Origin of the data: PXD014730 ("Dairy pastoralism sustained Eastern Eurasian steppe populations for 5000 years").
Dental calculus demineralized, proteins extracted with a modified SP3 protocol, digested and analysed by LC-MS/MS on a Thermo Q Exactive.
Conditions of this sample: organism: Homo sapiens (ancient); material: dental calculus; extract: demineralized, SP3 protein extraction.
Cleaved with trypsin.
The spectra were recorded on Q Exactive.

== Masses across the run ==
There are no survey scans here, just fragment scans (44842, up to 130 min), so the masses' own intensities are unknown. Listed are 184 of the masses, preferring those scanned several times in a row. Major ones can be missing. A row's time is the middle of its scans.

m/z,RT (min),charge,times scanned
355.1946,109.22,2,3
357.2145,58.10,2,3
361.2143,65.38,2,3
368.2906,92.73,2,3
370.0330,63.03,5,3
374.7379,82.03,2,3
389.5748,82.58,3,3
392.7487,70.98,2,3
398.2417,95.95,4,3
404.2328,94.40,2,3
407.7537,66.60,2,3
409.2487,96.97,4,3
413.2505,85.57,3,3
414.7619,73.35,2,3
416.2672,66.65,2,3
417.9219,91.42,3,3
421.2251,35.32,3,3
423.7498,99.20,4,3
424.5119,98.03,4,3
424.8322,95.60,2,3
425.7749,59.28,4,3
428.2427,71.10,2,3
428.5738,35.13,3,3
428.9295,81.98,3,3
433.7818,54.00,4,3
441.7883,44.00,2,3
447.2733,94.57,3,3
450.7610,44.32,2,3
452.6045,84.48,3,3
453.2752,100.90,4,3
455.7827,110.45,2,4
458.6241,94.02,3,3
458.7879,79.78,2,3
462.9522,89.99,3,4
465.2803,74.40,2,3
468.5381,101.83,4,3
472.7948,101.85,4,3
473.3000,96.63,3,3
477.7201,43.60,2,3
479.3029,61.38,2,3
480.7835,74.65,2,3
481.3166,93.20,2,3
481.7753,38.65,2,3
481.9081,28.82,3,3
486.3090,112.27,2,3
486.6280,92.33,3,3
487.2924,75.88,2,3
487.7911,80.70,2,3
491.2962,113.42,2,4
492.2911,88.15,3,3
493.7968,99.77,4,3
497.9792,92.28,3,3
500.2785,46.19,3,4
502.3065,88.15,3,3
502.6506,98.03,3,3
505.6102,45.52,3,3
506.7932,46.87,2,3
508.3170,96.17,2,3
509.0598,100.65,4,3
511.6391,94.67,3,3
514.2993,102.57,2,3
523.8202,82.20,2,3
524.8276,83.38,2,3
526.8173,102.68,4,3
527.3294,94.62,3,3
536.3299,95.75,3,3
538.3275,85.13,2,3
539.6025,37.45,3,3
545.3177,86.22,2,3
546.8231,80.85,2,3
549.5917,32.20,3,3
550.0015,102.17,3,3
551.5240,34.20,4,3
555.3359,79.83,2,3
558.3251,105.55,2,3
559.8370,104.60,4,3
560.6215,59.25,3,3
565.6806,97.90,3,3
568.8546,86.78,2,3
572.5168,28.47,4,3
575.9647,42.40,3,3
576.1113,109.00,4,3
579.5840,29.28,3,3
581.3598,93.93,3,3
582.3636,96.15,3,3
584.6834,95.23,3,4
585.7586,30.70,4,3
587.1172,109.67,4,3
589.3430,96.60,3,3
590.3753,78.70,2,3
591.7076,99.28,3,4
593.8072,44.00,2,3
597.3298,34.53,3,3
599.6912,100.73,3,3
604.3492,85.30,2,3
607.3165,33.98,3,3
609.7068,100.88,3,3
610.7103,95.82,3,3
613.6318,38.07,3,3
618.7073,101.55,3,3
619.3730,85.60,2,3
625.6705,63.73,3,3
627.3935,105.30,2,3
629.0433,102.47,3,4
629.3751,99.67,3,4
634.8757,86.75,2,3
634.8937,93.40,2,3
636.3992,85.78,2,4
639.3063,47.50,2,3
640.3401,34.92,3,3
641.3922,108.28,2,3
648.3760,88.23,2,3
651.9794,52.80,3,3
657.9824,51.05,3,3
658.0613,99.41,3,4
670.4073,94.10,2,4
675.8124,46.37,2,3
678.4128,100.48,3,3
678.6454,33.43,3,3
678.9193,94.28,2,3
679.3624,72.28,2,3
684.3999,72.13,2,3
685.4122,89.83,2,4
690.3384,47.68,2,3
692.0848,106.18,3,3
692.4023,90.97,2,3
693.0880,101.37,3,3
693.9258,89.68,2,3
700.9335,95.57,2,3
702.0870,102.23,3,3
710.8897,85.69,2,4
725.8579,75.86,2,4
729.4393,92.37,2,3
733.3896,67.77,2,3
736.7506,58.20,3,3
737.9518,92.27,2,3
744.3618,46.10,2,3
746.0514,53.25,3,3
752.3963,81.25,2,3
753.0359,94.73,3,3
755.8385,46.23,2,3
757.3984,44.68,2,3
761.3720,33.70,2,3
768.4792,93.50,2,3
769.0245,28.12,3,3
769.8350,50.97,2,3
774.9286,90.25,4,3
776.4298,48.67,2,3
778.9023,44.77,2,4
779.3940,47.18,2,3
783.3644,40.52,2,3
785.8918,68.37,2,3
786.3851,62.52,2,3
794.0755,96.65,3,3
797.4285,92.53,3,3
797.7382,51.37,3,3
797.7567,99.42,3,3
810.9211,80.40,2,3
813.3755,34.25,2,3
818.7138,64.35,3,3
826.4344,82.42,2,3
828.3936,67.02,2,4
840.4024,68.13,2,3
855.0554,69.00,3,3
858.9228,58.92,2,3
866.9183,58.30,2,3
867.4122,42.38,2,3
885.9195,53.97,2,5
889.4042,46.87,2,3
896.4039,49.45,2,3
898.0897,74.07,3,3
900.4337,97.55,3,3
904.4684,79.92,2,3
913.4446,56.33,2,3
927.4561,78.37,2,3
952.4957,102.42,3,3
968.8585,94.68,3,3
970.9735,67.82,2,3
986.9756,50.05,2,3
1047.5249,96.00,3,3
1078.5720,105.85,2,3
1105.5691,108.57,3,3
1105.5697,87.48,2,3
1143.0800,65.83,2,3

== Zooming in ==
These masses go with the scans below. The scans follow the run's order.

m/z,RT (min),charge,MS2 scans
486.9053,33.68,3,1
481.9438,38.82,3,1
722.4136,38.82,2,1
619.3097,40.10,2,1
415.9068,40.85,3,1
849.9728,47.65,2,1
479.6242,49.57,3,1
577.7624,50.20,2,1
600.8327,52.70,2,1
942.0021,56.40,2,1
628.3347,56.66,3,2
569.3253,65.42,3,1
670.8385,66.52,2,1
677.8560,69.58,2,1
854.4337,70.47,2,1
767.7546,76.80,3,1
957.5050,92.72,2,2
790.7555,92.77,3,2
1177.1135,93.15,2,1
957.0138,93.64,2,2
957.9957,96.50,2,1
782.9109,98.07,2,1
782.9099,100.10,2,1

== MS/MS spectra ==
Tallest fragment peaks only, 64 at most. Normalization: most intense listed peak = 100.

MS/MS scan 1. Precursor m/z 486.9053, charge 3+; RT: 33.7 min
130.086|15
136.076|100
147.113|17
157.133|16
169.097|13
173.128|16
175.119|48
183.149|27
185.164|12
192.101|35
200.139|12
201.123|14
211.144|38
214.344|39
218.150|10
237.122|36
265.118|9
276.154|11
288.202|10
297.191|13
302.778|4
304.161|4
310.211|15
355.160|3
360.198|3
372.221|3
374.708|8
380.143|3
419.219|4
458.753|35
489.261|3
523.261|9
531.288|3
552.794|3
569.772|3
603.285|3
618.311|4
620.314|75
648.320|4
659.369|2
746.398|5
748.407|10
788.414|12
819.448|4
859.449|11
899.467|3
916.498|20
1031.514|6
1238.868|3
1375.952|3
Fragment assignments: {"136.08": "Y immonium", "169.10": "int(PA)", "175.12": "y_1", "200.14": "int(AK)", "237.12": "a_2", "265.12": "b_2", "297.19": "int(PAK)", "360.20": "y_3", "374.71": "y_6++", "380.14": "int(TYD)", "458.75": "y_8++", "523.26": "y_4", "603.29": "y_5-NH3", "620.31": "y_5", "648.32": "y_11++", "748.41": "y_6", "819.45": "y_7", "899.47": "y_8-NH3", "916.50": "y_8"}
Best hit: YTYDPAKPYGQR (very high)

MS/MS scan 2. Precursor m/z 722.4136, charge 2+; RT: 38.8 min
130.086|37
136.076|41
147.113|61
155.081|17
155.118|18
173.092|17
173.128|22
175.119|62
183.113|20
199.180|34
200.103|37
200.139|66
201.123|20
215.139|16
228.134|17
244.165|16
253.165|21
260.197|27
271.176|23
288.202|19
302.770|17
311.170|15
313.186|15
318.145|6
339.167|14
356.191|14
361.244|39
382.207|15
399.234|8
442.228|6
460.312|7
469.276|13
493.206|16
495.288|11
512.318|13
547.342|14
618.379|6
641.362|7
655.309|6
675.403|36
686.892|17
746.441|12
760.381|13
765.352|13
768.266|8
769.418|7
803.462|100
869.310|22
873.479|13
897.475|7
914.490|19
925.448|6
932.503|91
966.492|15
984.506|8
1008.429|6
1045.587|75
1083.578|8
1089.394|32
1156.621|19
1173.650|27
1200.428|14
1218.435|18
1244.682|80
Fragment assignments: {"130.09": "y_1-NH3", "147.11": "y_1", "155.08": "int(AT-H2O)", "173.09": "int(AT)", "173.13": "int(TV-CO)", "183.11": "b_2-NH3", "200.10": "int(AQ)", "200.14": "b_2", "201.12": "int(TV)", "253.17": "b_3-H2O", "260.20": "y_2", "271.18": "b_3", "313.19": "int(AQL)", "382.21": "b_4-NH3", "399.23": "b_4", "442.23": "int(AQLE)", "495.29": "b_5-NH3", "512.32": "b_5", "547.34": "y_5", "618.38": "y_6", "641.36": "b_6", "675.40": "y_7", "686.89": "y_14++", "746.44": "y_8", "769.42": "b_8", "803.46": "y_9", "897.48": "b_10", "914.49": "y_10-H2O", "932.50": "y_10", "1045.59": "y_11", "1156.62": "y_12-NH3", "1173.65": "y_12", "1244.68": "y_13"}
Best hit: AKAQLEGAGATVSLK (very high)

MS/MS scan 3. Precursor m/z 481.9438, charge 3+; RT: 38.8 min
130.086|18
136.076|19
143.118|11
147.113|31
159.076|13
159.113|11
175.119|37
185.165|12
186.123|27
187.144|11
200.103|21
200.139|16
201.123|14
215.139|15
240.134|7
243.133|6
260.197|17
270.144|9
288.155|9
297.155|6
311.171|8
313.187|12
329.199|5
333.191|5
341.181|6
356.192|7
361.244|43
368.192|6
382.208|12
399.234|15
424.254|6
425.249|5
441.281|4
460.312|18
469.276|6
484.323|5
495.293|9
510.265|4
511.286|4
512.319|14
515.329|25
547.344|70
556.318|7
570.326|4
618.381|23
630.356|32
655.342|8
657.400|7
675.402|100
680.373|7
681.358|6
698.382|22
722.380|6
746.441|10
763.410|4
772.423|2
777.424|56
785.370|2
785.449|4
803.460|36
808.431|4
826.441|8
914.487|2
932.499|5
The same neutral mass as scan 2, in a different charge state and at about the same time. Shared peaks include that scan's y_1, y_2, y_5, y_6, y_7, y_8, y_9 and y_10.
Fragment assignments: {"130.09": "y_1-NH3", "147.11": "y_1", "200.10": "int(AQ)", "200.14": "b_2", "201.12": "int(TV)", "215.14": "y_4-NH3++", "243.13": "int(LE)", "260.20": "y_2", "270.14": "int(TVS-H2O)", "288.16": "int(TVS)", "313.19": "int(AQL)", "329.20": "y_7-H2O++", "341.18": "b_7-NH3++", "382.21": "b_4-NH3", "399.23": "b_4", "441.28": "int(KAQL)", "484.32": "a_5", "495.29": "b_5-NH3", "512.32": "b_5", "547.34": "y_5", "618.38": "y_6", "675.40": "y_7", "680.37": "b_7-H2O", "681.36": "b_7-NH3", "698.38": "b_7", "746.44": "y_8", "785.45": "y_9-H2O", "803.46": "y_9", "808.43": "b_9-H2O", "826.44": "b_9", "914.49": "y_10-H2O", "932.50": "y_10"}
Best hit: AKAQLEGAGATVSLK (very high)

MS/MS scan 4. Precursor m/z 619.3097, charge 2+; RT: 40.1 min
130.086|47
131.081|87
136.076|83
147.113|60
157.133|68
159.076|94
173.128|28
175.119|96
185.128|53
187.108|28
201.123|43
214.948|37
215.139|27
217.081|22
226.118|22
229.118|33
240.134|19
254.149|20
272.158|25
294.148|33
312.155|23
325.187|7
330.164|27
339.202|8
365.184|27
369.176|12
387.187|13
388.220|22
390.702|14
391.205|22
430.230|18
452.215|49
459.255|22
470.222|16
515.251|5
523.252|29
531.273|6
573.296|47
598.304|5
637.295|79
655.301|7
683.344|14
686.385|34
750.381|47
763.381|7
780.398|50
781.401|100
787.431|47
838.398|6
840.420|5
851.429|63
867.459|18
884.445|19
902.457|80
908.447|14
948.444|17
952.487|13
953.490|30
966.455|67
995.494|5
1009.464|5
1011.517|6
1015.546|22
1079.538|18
Fragment assignments: {"130.09": "y_1-NH3", "131.08": "a_2", "147.11": "y_1", "159.08": "b_2", "254.15": "b_3-H2O", "272.16": "b_3", "294.15": "y_2", "312.16": "int(LDT-H2O)", "330.16": "int(LDT)", "365.18": "y_3", "369.18": "b_4-H2O", "387.19": "b_4", "388.22": "y_4-CH4SO", "452.22": "y_4", "459.26": "y_5-CH4SO", "470.22": "b_5-H2O", "523.25": "y_5", "531.27": "y_10-H2O++", "573.30": "y_6-CH4SO", "637.30": "y_6", "686.39": "y_7-CH4SO", "750.38": "y_7", "787.43": "y_8-CH4SO", "851.43": "y_8", "902.46": "y_9-CH4SO", "948.44": "y_9-H2O", "966.46": "y_9", "1015.55": "y_10-CH4SO", "1079.54": "y_10"}
Best hit: SALDTLNASAM[Oxidation]K (very high)

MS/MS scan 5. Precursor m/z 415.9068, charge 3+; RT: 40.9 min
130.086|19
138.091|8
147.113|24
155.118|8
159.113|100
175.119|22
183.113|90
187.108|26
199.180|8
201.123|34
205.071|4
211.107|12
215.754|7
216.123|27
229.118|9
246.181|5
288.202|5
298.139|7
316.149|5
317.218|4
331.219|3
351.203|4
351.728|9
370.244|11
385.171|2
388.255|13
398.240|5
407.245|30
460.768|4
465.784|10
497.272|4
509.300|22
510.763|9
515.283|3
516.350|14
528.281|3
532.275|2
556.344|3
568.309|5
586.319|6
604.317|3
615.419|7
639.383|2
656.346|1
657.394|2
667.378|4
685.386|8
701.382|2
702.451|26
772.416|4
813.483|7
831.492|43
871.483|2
Fragment assignments: {"130.09": "y_1-NH3", "147.11": "y_1", "159.11": "y_3++", "187.11": "int(VS)", "201.12": "a_2", "211.11": "b_2-H2O", "229.12": "b_2", "246.18": "y_2", "298.14": "b_3-H2O", "316.15": "b_3", "317.22": "y_3", "351.73": "y_7++", "370.24": "y_4-H2O", "388.26": "y_4", "407.25": "y_8-H2O++", "465.78": "y_9++", "509.30": "y_10++", "516.35": "y_5", "615.42": "y_6", "702.45": "y_7", "813.48": "y_8-H2O", "831.49": "y_8"}
Best hit: EVSVESVKAAVK (very high)

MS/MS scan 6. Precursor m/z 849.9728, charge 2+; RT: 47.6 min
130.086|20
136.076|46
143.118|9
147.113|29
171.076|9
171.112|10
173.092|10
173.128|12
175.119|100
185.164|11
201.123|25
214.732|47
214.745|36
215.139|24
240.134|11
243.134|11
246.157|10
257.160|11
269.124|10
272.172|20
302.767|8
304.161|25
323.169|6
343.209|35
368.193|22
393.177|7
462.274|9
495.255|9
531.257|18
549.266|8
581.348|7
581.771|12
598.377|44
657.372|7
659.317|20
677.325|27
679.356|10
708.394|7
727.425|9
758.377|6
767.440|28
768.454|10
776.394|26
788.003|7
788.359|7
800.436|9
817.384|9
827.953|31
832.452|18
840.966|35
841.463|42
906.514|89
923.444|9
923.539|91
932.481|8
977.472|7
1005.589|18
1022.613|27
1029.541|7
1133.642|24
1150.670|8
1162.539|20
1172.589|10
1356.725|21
Fragment assignments: {"136.08": "Y immonium", "173.09": "int(AT)", "175.12": "y_1", "246.16": "y_2", "343.21": "y_3", "368.19": "b_5-H2O", "393.18": "int(TYQ)", "462.27": "y_8++", "531.26": "b_6-H2O", "549.27": "b_6", "581.35": "y_5-NH3", "598.38": "y_5", "657.37": "y_11++", "659.32": "b_7-H2O", "677.33": "b_7", "727.43": "y_6", "758.38": "b_8-H2O", "776.39": "b_8", "800.44": "y_15++", "840.97": "parent-H2O++", "841.46": "parent-NH3++", "906.51": "y_8-NH3", "923.54": "y_8", "1005.59": "y_9-NH3", "1022.61": "y_9", "1133.64": "y_10-NH3", "1150.67": "y_10", "1356.73": "b_13"}
Best hit: VGGATYQVPVEVRPAR (very high)

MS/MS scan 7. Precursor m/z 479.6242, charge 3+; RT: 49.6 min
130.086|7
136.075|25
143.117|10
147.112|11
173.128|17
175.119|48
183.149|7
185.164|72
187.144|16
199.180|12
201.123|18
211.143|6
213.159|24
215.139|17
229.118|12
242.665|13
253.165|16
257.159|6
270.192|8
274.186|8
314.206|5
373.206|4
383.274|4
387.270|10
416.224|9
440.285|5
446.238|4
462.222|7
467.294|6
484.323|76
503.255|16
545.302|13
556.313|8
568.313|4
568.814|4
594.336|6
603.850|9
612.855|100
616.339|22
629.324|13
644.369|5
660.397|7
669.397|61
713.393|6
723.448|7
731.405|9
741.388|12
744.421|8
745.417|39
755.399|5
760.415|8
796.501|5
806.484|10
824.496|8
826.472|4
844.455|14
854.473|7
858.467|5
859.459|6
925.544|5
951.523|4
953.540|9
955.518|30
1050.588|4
Fragment assignments: {"175.12": "y_1", "183.15": "int(PL-CO)", "185.16": "a_2", "211.14": "int(PL)", "213.16": "b_2", "242.67": "y_4++", "257.16": "y_2-NH3", "270.19": "int(LR)", "274.19": "y_2", "383.27": "int(LLR)", "387.27": "y_3", "467.29": "y_4-NH3", "484.32": "y_4", "556.31": "y_10++", "603.85": "y_11-H2O++", "612.86": "y_11++", "660.40": "y_12-H2O++", "669.40": "y_12++", "723.45": "b_7", "796.50": "a_8", "806.48": "b_8-H2O", "824.50": "b_8", "858.47": "y_8", "925.54": "a_9", "953.54": "b_9", "955.52": "y_9", "1050.59": "b_10"}
Best hit: VLLRPSGTEPLVR (very high)

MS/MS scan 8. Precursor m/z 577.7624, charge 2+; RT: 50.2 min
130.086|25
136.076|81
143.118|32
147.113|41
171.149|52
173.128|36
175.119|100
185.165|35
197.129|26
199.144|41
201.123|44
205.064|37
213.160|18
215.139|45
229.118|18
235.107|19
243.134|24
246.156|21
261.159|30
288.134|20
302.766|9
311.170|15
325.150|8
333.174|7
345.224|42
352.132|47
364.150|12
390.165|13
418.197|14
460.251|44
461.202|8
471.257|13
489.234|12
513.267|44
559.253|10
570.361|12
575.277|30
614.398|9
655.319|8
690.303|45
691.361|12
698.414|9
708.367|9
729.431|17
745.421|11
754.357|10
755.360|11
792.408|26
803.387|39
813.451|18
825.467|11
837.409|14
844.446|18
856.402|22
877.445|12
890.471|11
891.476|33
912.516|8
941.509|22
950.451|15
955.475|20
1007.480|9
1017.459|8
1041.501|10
Fragment assignments: {"175.12": "y_1", "205.06": "b_2", "288.13": "b_3-CH4SO", "345.22": "y_3", "352.13": "b_3", "460.25": "y_4", "575.28": "y_5", "690.30": "y_6", "803.39": "y_7", "950.45": "y_8", "1007.48": "y_9"}
Best hit: M[Oxidation]GFIDDDGLR (very high)

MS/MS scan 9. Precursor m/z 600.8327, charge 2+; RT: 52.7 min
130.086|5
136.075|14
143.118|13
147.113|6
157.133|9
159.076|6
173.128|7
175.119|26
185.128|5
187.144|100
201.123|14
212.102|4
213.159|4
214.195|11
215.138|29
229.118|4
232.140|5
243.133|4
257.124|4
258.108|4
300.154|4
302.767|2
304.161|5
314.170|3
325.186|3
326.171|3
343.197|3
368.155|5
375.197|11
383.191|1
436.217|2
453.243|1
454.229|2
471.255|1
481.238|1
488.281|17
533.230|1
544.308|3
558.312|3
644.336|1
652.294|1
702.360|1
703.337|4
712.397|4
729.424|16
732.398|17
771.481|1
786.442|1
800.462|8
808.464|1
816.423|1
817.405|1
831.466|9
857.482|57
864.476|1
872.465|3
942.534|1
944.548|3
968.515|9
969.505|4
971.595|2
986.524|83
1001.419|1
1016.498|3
Fragment assignments: {"157.13": "int(LA-CO)", "175.12": "y_1", "185.13": "int(LA)", "187.14": "a_2", "215.14": "b_2", "243.13": "int(LE)", "257.12": "int(GAQ)", "258.11": "int(EGA)", "300.15": "int(LEG)", "304.16": "y_2", "314.17": "int(LAE)", "326.17": "b_3-H2O", "375.20": "y_3", "383.19": "b_4-H2O", "454.23": "b_5-H2O", "471.26": "y_4-NH3", "488.28": "y_4", "712.40": "y_6-NH3", "729.42": "y_6", "800.46": "y_7", "857.48": "y_8", "968.52": "y_9-H2O", "969.51": "y_9-NH3", "986.52": "y_9"}
Best hit: TLEGAQILAER (very high)

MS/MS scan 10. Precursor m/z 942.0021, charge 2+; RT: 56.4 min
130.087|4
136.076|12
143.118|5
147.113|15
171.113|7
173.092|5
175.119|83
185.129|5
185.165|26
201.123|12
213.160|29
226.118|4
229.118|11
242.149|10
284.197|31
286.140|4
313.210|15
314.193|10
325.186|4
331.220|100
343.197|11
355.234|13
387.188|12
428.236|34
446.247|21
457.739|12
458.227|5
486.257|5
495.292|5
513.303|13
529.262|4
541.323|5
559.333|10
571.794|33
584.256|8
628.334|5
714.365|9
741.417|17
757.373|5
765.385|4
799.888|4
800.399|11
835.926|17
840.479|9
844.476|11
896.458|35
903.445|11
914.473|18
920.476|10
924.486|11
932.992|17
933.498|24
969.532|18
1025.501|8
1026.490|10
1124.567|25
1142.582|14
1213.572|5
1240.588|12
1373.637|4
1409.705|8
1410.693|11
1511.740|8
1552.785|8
Fragment assignments: {"143.12": "int(GL-CO)", "171.11": "int(GL)", "173.09": "int(AT)", "175.12": "y_1", "185.13": "int(IA)", "185.17": "a_2", "201.12": "int(LD-CO)", "213.16": "b_2", "229.12": "int(LD)", "284.20": "b_3", "286.14": "int(GLD)", "313.21": "y_2-H2O", "314.19": "y_2-NH3", "331.22": "y_2", "343.20": "int(ATGL)", "355.23": "b_4", "387.19": "int(TGLD)", "428.24": "y_3-H2O", "446.25": "y_3", "495.29": "b_6-H2O", "513.30": "b_6", "541.32": "y_4-H2O", "559.33": "y_4", "571.79": "y_9++", "584.26": "int(PEELD)", "714.37": "y_12++", "741.42": "b_8", "800.40": "y_14++", "835.93": "y_15++", "840.48": "b_9", "896.46": "y_7-H2O", "914.47": "y_7", "932.99": "parent-H2O++", "933.50": "parent-H2O++ isotope", "969.53": "b_10", "1025.50": "y_8-H2O", "1026.49": "y_8-NH3", "1124.57": "y_9-H2O", "1142.58": "y_9", "1240.59": "y_10-NH3", "1409.71": "y_12-H2O", "1410.69": "y_12-NH3", "1511.74": "y_13-NH3", "1552.79": "b_15"}
Best hit: VIAATGLDVEPEELDRR (very high)

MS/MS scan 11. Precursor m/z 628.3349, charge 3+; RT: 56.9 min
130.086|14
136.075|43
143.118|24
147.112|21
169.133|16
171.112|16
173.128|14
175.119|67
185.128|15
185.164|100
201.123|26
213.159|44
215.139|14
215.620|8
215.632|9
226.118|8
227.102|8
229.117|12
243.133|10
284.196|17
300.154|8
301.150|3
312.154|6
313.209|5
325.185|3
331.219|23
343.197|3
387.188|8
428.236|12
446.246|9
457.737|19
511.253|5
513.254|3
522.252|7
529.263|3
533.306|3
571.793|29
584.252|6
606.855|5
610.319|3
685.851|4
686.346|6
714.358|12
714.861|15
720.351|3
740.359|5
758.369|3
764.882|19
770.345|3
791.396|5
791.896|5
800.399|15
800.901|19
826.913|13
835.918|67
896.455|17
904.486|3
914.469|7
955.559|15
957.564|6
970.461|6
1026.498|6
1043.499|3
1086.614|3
Same neutral mass as scan 10, at another charge. Recurring here: scan 10's y_1, y_2, y_3, y_7, y_9++, y_12++, y_14++ and y_15++.
Fragment assignments: {"143.12": "int(GL-CO)", "171.11": "int(GL)", "175.12": "y_1", "185.13": "int(IA)", "185.16": "a_2", "201.12": "int(LD-CO)", "213.16": "b_2", "215.14": "int(EL-CO)", "227.10": "int(EP)", "229.12": "int(LD)", "243.13": "int(EL)", "284.20": "b_3", "301.15": "int(AATG)", "313.21": "y_2-H2O", "331.22": "y_2", "343.20": "int(ATGL)", "387.19": "int(TGLD)", "428.24": "y_3-H2O", "446.25": "y_3", "457.74": "y_7++", "513.25": "y_8-H2O++", "571.79": "y_9++", "584.25": "int(PEELD)", "685.85": "y_11++", "714.36": "y_12++", "714.86": "y_12++ isotope", "740.36": "int(PEELDR)", "764.88": "y_13++", "791.40": "y_14-H2O++", "791.90": "y_14-H2O++ isotope", "800.40": "y_14++", "800.90": "y_14++ isotope", "826.91": "y_15-H2O++", "835.92": "y_15++", "896.46": "y_7-H2O", "914.47": "y_7", "1043.50": "y_8"}
Best hit: VIAATGLDVEPEELDRR (very high)

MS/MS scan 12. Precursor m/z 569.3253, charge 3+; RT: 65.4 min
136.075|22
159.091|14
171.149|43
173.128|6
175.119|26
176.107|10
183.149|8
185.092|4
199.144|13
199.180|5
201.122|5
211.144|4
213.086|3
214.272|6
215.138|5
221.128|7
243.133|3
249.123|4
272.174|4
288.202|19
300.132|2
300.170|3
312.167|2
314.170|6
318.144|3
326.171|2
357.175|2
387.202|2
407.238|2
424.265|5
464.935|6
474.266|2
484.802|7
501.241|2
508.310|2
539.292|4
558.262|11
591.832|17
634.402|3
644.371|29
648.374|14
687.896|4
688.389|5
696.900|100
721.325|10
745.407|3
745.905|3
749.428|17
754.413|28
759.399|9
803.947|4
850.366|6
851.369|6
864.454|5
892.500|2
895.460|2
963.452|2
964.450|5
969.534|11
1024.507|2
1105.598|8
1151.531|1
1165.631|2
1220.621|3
Fragment assignments: {"171.15": "a_2", "175.12": "y_1", "183.15": "int(PL-CO)", "185.09": "int(DP-CO)", "199.14": "b_2", "211.14": "int(PL)", "213.09": "int(DP)", "215.14": "int(EI-CO)", "243.13": "int(EI)", "288.20": "y_2", "314.17": "b_3", "326.17": "int(DPL)", "357.18": "int(GLGE)", "424.27": "int(PLGR)", "464.94": "y_13+++", "474.27": "y_4", "591.83": "y_11++", "634.40": "int(PLGRPI)", "644.37": "y_6", "648.37": "y_12++", "687.90": "y_13-H2O++", "688.39": "y_13-NH3++", "696.90": "y_13++", "745.41": "y_14-H2O++", "745.91": "y_14-NH3++", "754.41": "y_14++", "759.40": "y_7", "803.95": "y_15++", "969.53": "y_9", "1165.63": "y_11-NH3"}
Best hit: VVDPLGRPIDGLGEIR (very high)

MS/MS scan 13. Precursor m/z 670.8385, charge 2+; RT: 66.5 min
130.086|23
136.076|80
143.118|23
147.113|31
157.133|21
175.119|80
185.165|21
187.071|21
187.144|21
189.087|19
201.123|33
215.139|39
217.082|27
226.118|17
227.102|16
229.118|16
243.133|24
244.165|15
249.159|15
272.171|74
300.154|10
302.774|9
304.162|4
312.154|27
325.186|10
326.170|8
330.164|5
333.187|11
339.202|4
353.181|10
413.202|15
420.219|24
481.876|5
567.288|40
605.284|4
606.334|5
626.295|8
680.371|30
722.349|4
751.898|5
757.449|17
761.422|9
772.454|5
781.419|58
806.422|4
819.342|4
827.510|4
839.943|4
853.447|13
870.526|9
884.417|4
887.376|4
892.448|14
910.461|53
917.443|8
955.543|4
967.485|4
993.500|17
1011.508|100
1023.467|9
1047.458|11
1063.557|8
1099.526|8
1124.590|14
Fragment assignments: {"175.12": "y_1", "187.14": "int(TI-CO)", "189.09": "a_2", "215.14": "int(TI)", "217.08": "b_2", "312.15": "b_3-H2O", "330.16": "b_3", "333.19": "y_3", "413.20": "b_4-H2O", "420.22": "y_4", "567.29": "y_5", "680.37": "y_6", "781.42": "y_7", "892.45": "y_8-H2O", "910.46": "y_8", "993.50": "y_9-H2O", "1011.51": "y_9", "1124.59": "y_10"}
Best hit: DTITETIFSGTR (very high)

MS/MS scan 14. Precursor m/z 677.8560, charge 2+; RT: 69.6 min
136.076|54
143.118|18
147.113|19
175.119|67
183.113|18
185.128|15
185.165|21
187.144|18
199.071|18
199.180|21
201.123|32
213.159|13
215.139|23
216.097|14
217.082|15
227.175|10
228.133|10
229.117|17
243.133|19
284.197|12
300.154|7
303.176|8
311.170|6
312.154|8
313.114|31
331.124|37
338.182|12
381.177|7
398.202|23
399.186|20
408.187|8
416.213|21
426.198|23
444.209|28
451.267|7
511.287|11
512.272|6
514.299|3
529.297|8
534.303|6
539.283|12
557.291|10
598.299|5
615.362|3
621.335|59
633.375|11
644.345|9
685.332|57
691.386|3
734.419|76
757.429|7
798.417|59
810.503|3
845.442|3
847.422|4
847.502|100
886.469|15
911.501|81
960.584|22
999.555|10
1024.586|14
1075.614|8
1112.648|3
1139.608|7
Fragment assignments: {"136.08": "Y immonium", "175.12": "y_1", "216.10": "b_3", "313.11": "b_4-H2O", "331.12": "b_4", "338.18": "y_2", "416.21": "a_5", "426.20": "b_5-H2O", "444.21": "b_5", "451.27": "y_3", "529.30": "a_6", "534.30": "y_4-CH4SO", "539.28": "b_6-H2O", "557.29": "b_6", "598.30": "y_4", "621.34": "y_5-CH4SO", "685.33": "y_5", "734.42": "y_6-CH4SO", "798.42": "y_6", "847.50": "y_7-CH4SO", "911.50": "y_7", "960.58": "y_8-CH4SO", "1024.59": "y_8", "1075.61": "y_9-CH4SO", "1139.61": "y_9"}
Best hit: GGTDILISM[Oxidation]IYR (very high)

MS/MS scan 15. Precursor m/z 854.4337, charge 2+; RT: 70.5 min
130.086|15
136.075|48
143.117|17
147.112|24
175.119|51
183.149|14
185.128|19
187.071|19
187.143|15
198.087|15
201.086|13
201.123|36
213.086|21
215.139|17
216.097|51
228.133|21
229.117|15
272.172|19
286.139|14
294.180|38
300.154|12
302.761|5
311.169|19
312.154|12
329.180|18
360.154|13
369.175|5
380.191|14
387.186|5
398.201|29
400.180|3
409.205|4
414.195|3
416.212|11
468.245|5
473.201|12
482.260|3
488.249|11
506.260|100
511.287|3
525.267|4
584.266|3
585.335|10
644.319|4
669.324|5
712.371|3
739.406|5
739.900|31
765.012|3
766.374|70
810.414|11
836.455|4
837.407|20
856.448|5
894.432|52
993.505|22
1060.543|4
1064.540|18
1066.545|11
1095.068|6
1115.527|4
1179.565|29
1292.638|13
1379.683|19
Fragment assignments: {"130.09": "y_1-NH3", "136.08": "Y immonium", "147.11": "y_1", "187.07": "int(DA)", "187.14": "int(TL-CO)", "198.09": "b_2-H2O", "201.12": "int(LS)", "213.09": "int(PD)", "215.14": "int(TL)", "216.10": "b_2", "228.13": "int(AVG)", "229.12": "int(ID)", "286.14": "int(DAV)", "294.18": "y_2", "300.15": "int(IDA)", "311.17": "b_3-H2O", "312.15": "b_3-NH3", "329.18": "b_3", "360.15": "int(PDF)", "387.19": "int(SIDA)", "398.20": "b_4-H2O", "409.21": "y_3", "416.21": "b_4", "473.20": "int(PYPD)", "488.25": "y_4-H2O", "506.26": "y_4", "511.29": "b_5-H2O", "644.32": "b_6", "669.32": "y_5", "766.37": "y_6", "837.41": "y_7", "894.43": "y_8", "993.51": "y_9", "1064.54": "y_10", "1179.57": "y_11", "1292.64": "y_12", "1379.68": "y_13"}
Best hit: NTLSIDAVGAPYPDFK (very high)

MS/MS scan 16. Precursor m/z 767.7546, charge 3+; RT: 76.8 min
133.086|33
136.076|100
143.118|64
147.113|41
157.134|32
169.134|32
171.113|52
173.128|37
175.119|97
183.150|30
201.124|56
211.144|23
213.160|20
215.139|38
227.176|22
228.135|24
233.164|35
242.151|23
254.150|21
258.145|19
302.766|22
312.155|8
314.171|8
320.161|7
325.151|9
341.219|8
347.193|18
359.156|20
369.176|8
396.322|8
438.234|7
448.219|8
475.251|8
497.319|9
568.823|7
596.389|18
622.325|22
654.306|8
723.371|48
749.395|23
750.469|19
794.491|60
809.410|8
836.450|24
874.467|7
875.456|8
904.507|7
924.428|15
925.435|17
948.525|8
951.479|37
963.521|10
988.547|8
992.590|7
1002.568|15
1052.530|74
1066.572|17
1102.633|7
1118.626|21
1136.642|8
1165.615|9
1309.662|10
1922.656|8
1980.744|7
Fragment assignments: {"143.12": "a_2", "147.11": "y_1", "171.11": "b_2", "242.15": "b_3", "258.15": "y_2-H2O", "341.22": "b_4", "347.19": "y_3", "448.22": "int(TFQA)", "475.25": "y_4", "497.32": "b_5", "568.82": "b_12++", "596.39": "b_6", "622.33": "y_5", "723.37": "y_6", "794.49": "b_8", "836.45": "y_7", "951.48": "y_8", "992.59": "b_10", "1052.53": "y_9", "1118.63": "b_12-H2O", "1136.64": "b_12", "1165.62": "y_10", "1309.66": "y_12"}
Best hit: GLAVRVPTPTGSLTDLTFQAEK (very high)

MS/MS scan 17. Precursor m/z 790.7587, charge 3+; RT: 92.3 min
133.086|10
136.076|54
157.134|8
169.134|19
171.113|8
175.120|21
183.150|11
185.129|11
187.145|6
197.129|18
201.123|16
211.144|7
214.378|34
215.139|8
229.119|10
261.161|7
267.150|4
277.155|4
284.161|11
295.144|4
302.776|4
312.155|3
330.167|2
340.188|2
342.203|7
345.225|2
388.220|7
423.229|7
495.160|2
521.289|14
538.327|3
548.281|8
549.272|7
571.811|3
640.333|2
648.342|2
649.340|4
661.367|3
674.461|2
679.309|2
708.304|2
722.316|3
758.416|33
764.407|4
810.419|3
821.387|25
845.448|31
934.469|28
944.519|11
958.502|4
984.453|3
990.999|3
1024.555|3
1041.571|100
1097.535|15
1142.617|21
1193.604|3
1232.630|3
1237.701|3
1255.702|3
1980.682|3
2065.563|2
Fragment assignments: {"136.08": "Y immonium", "157.13": "a_2", "169.13": "int(PV-CO)", "171.11": "int(IG)", "175.12": "y_1", "183.15": "int(PI-CO)", "185.13": "b_2", "187.15": "int(LT-CO)", "197.13": "int(PV)", "211.14": "int(PI)", "215.14": "int(LT)", "277.16": "int(LY)", "284.16": "int(PVS)", "423.23": "y_8++", "521.29": "y_10++", "548.28": "y_5", "571.81": "y_11++", "661.37": "y_6", "758.42": "y_7", "845.45": "y_8", "944.52": "y_9", "1041.57": "y_10", "1142.62": "y_11", "1237.70": "y_12-H2O", "1255.70": "y_12"}
Best hit: IASM[Oxidation]GFDVLYLTPVSPIGTTNR picked at isotope +2 (high)

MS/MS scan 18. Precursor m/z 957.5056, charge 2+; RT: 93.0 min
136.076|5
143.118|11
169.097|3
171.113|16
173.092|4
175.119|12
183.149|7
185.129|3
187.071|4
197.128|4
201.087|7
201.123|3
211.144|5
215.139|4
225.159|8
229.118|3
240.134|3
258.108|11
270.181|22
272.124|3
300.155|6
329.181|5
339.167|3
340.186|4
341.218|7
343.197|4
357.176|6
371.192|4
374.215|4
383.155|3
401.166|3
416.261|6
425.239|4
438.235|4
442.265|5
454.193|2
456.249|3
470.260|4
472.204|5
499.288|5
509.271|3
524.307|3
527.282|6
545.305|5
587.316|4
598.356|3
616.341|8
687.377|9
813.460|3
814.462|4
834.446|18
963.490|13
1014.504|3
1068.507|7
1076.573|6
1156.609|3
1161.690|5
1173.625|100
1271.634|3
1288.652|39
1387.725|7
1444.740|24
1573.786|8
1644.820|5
Fragment assignments: {"143.12": "a_2", "171.11": "b_2", "173.09": "int(AE-CO)", "175.12": "y_1", "183.15": "int(PL-CO)", "187.07": "int(EG)", "201.09": "int(AE)", "211.14": "int(PL)", "258.11": "int(EQ)", "270.18": "b_3", "272.12": "int(GVN[Deamidated])", "300.16": "int(VAE)", "340.19": "int(PLE)", "341.22": "b_4", "357.18": "int(VAEG)", "371.19": "int(EQL)", "401.17": "int(EGVN[Deamidated])", "416.26": "y_3", "425.24": "int(VN[Deamidated]PL)", "442.27": "a_5", "470.26": "b_5", "499.29": "a_6", "509.27": "b_6-H2O", "527.28": "b_6", "545.31": "y_4", "587.32": "y_10++", "616.34": "y_5", "687.38": "y_6", "834.45": "y_7", "963.49": "y_8", "1076.57": "y_9", "1156.61": "y_10-NH3", "1173.63": "y_10", "1271.63": "y_11-NH3", "1288.65": "y_11", "1387.73": "y_12", "1444.74": "y_13", "1573.79": "y_14", "1644.82": "y_15"}
Best hit: GLVAEGVN[Deamidated]PLEFAAEQLR (very high)

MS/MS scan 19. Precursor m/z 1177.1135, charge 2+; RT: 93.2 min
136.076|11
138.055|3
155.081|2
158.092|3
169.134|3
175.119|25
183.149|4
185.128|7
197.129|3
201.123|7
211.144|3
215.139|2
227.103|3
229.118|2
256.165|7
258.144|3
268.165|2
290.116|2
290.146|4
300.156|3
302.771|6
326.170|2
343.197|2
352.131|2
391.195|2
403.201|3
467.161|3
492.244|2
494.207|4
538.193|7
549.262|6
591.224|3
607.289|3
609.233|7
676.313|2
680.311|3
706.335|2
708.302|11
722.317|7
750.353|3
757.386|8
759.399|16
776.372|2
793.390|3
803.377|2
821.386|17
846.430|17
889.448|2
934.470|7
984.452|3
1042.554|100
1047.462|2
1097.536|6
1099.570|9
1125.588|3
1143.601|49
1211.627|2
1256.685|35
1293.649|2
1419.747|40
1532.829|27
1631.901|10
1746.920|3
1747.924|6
Fragment assignments: {"136.08": "Y immonium", "158.09": "y_1-NH3", "169.13": "int(PV-CO)", "175.12": "y_1", "183.15": "int(PI-CO)", "185.13": "b_2", "197.13": "int(PV)", "211.14": "int(PI)", "215.14": "int(LT)", "268.17": "int(PIG)", "290.12": "int(ASM)", "290.15": "y_2", "391.20": "y_3", "403.20": "b_4", "492.24": "y_4", "549.26": "y_5", "607.29": "b_6", "722.32": "b_7", "759.40": "y_7", "793.39": "a_8", "803.38": "b_8-H2O", "821.39": "b_8", "846.43": "y_8", "934.47": "b_9", "1042.55": "y_10", "1097.54": "b_10", "1125.59": "y_11-H2O", "1143.60": "y_11", "1256.69": "y_12", "1293.65": "b_12-H2O", "1419.75": "y_13", "1532.83": "y_14", "1631.90": "y_15", "1746.92": "y_16", "1747.92": "y_16 isotope"}
Best hit: IASMGFDVLYLTPVSPIGTTN[Deamidated]R (very high)

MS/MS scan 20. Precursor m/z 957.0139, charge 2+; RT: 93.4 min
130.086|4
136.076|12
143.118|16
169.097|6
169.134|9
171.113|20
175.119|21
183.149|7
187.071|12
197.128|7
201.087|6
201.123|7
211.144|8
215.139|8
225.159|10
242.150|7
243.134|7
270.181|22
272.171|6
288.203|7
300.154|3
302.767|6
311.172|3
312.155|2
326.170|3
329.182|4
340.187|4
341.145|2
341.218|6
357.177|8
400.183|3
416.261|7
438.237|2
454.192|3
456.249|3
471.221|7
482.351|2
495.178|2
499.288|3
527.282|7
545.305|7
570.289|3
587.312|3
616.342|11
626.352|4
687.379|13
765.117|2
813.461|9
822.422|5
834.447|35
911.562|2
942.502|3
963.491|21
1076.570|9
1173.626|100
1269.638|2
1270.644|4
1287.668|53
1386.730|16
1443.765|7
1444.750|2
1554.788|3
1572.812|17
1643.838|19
Against scan 18, this peptide measures about 0.98 Da lighter. The peaks in common include that scan's y_4, y_5, y_6, y_7, y_8, y_9, y_10 and y_10++. Moved by the same mass: scan 18's y_11 to 1287.67, y_12 to 1386.73, y_13 to 1443.77, y_14 to 1572.81, y_15 to 1643.84.
Fragment assignments: {"143.12": "a_2", "171.11": "b_2", "175.12": "y_1", "183.15": "int(PL-CO)", "187.07": "int(EG)", "201.09": "int(AE)", "211.14": "int(PL)", "215.14": "int(LE-CO)", "242.15": "int(QL)", "243.13": "int(LE)", "270.18": "b_3", "288.20": "y_2", "300.15": "int(VAE)", "311.17": "int(VNP)", "340.19": "int(PLE)", "341.22": "b_4", "357.18": "int(VAEG)", "400.18": "int(EGVN)", "416.26": "y_3", "499.29": "a_6", "527.28": "b_6", "545.31": "y_4", "587.31": "y_10++", "616.34": "y_5", "626.35": "b_7", "687.38": "y_6", "822.42": "y_15++", "834.45": "y_7", "963.49": "y_8", "1076.57": "y_9", "1173.63": "y_10", "1270.64": "y_11-NH3", "1287.67": "y_11", "1386.73": "y_12", "1443.77": "y_13", "1554.79": "y_14-H2O", "1572.81": "y_14", "1643.84": "y_15"}
Best hit: GLVAEGVNPLEFAAEQLR (very high)

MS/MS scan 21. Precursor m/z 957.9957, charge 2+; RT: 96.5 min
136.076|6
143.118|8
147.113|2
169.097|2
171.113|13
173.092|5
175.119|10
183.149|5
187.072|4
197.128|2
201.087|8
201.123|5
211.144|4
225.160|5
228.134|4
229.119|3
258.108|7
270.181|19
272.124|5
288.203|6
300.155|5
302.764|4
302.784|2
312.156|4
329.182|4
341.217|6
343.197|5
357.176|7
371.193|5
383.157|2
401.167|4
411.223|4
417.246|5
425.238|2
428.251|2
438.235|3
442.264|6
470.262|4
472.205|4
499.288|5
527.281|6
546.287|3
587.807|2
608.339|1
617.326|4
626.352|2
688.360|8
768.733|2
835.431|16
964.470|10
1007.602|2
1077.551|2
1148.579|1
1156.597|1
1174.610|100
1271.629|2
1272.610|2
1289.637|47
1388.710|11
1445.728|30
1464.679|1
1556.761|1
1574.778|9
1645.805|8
Relative to scan 18, the neutral mass is about 0.98 Da heavier. Shared peaks include that scan's b_2, b_3, b_4, b_5, b_6 and y_1. Shifted by that mass: that scan's y_3 to 417.25, y_4 to 546.29, y_5 to 617.33, y_6 to 688.36, y_7 to 835.43.
Fragment assignments: {"143.12": "a_2", "171.11": "b_2", "173.09": "int(AE-CO)", "175.12": "y_1", "183.15": "int(PL-CO)", "187.07": "int(EG)", "201.09": "int(AE)", "211.14": "int(PL)", "258.11": "int(AEG)", "270.18": "b_3", "272.12": "int(GVN[Deamidated])", "288.20": "y_2", "300.16": "int(VAE)", "312.16": "int(VN[Deamidated]P)", "341.22": "b_4", "357.18": "int(VAEG)", "401.17": "int(EGVN[Deamidated])", "417.25": "y_3", "425.24": "int(VN[Deamidated]PL)", "442.26": "a_5", "470.26": "b_5", "499.29": "a_6", "527.28": "b_6", "546.29": "y_4", "587.81": "y_10++", "608.34": "b_7-H2O", "617.33": "y_5", "626.35": "b_7", "688.36": "y_6", "835.43": "y_7", "964.47": "y_8", "1077.55": "y_9", "1156.60": "y_10-H2O", "1174.61": "y_10", "1271.63": "y_11-H2O", "1272.61": "y_11-NH3", "1289.64": "y_11", "1388.71": "y_12", "1445.73": "y_13", "1556.76": "y_14-H2O", "1574.78": "y_14", "1645.81": "y_15"}
Best hit: GLVAEGVN[Deamidated]PLEFAAEQ[Deamidated]LR (very high)

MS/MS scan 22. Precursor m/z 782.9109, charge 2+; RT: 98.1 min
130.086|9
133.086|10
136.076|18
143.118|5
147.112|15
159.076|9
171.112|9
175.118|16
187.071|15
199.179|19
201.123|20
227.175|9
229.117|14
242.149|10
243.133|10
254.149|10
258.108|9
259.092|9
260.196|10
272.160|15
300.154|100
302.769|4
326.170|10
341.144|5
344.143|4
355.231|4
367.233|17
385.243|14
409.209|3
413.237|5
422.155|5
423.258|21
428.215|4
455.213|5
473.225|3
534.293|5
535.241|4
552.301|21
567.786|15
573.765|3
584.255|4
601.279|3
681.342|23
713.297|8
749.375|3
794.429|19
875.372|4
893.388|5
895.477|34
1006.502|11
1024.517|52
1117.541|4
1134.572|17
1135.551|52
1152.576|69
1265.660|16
Fragment assignments: {"130.09": "y_1-NH3", "136.08": "Y immonium", "147.11": "y_1", "159.08": "a_2", "187.07": "b_2", "199.18": "int(LI-CO)", "201.12": "int(DL-CO)", "227.18": "int(LI)", "229.12": "int(DL)", "242.15": "int(IQ)", "243.13": "int(LE)", "258.11": "int(QE)", "259.09": "int(EE)", "260.20": "y_2", "272.16": "a_3", "300.15": "b_3", "355.23": "int(LIQ)", "385.24": "a_4", "413.24": "b_4", "422.16": "int(EEY)", "423.26": "y_3", "473.23": "int(ETLE)", "534.29": "y_4-H2O", "535.24": "int(LEEY)", "552.30": "y_4", "567.79": "y_9-H2O++", "681.34": "y_5", "794.43": "y_6", "895.48": "y_7", "1006.50": "y_8-H2O", "1024.52": "y_8", "1134.57": "y_9-H2O", "1135.55": "y_9-NH3", "1152.58": "y_9", "1265.66": "y_10"}
Best hit: ADLIQETLEEYLK (very high)

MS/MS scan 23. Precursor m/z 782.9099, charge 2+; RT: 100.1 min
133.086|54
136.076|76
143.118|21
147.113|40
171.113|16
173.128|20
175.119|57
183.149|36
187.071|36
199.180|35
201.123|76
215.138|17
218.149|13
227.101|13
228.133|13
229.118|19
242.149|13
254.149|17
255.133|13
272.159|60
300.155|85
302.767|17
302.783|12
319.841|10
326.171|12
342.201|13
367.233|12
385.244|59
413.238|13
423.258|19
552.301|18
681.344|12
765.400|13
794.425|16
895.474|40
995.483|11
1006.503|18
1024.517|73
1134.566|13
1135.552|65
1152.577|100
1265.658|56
The same precursor as scan 22, but 2 min later. Recurring here: that scan's y_3, y_4, y_5, y_6, y_7, y_8, y_9 and y_10.
Fragment assignments: {"136.08": "Y immonium", "147.11": "y_1", "187.07": "b_2", "201.12": "int(DL-CO)", "215.14": "int(TL)", "229.12": "int(DL)", "242.15": "int(IQ)", "272.16": "a_3", "300.16": "b_3", "342.20": "int(DLI)", "385.24": "a_4", "413.24": "b_4", "423.26": "y_3", "552.30": "y_4", "681.34": "y_5", "794.43": "y_6", "895.47": "y_7", "1006.50": "y_8-H2O", "1024.52": "y_8", "1134.57": "y_9-H2O", "1135.55": "y_9-NH3", "1152.58": "y_9", "1265.66": "y_10"}
Best hit: ADLIQETLEEYLK (very high)

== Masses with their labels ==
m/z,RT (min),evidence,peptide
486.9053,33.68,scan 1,YTYDPAKPYGQR
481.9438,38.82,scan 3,AKAQLEGAGATVSLK
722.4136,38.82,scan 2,AKAQLEGAGATVSLK
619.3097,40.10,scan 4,SALDTLNASAM[Oxidation]K
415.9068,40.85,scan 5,EVSVESVKAAVK
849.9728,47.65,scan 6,VGGATYQVPVEVRPAR
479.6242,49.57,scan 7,VLLRPSGTEPLVR
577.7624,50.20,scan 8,M[Oxidation]GFIDDDGLR
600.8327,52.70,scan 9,TLEGAQILAER
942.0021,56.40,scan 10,VIAATGLDVEPEELDRR
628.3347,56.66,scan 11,VIAATGLDVEPEELDRR
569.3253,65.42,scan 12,VVDPLGRPIDGLGEIR
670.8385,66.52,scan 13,DTITETIFSGTR
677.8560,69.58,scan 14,GGTDILISM[Oxidation]IYR
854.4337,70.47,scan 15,NTLSIDAVGAPYPDFK
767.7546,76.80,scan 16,GLAVRVPTPTGSLTDLTFQAEK
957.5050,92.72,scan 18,GLVAEGVN[Deamidated]PLEFAAEQLR
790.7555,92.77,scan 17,IASM[Oxidation]GFDVLYLTPVSPIGTTNR picked at isotope +2
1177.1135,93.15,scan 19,IASMGFDVLYLTPVSPIGTTN[Deamidated]R
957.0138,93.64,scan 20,GLVAEGVNPLEFAAEQLR
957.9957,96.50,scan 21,GLVAEGVN[Deamidated]PLEFAAEQ[Deamidated]LR
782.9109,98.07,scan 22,ADLIQETLEEYLK
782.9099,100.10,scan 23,ADLIQETLEEYLK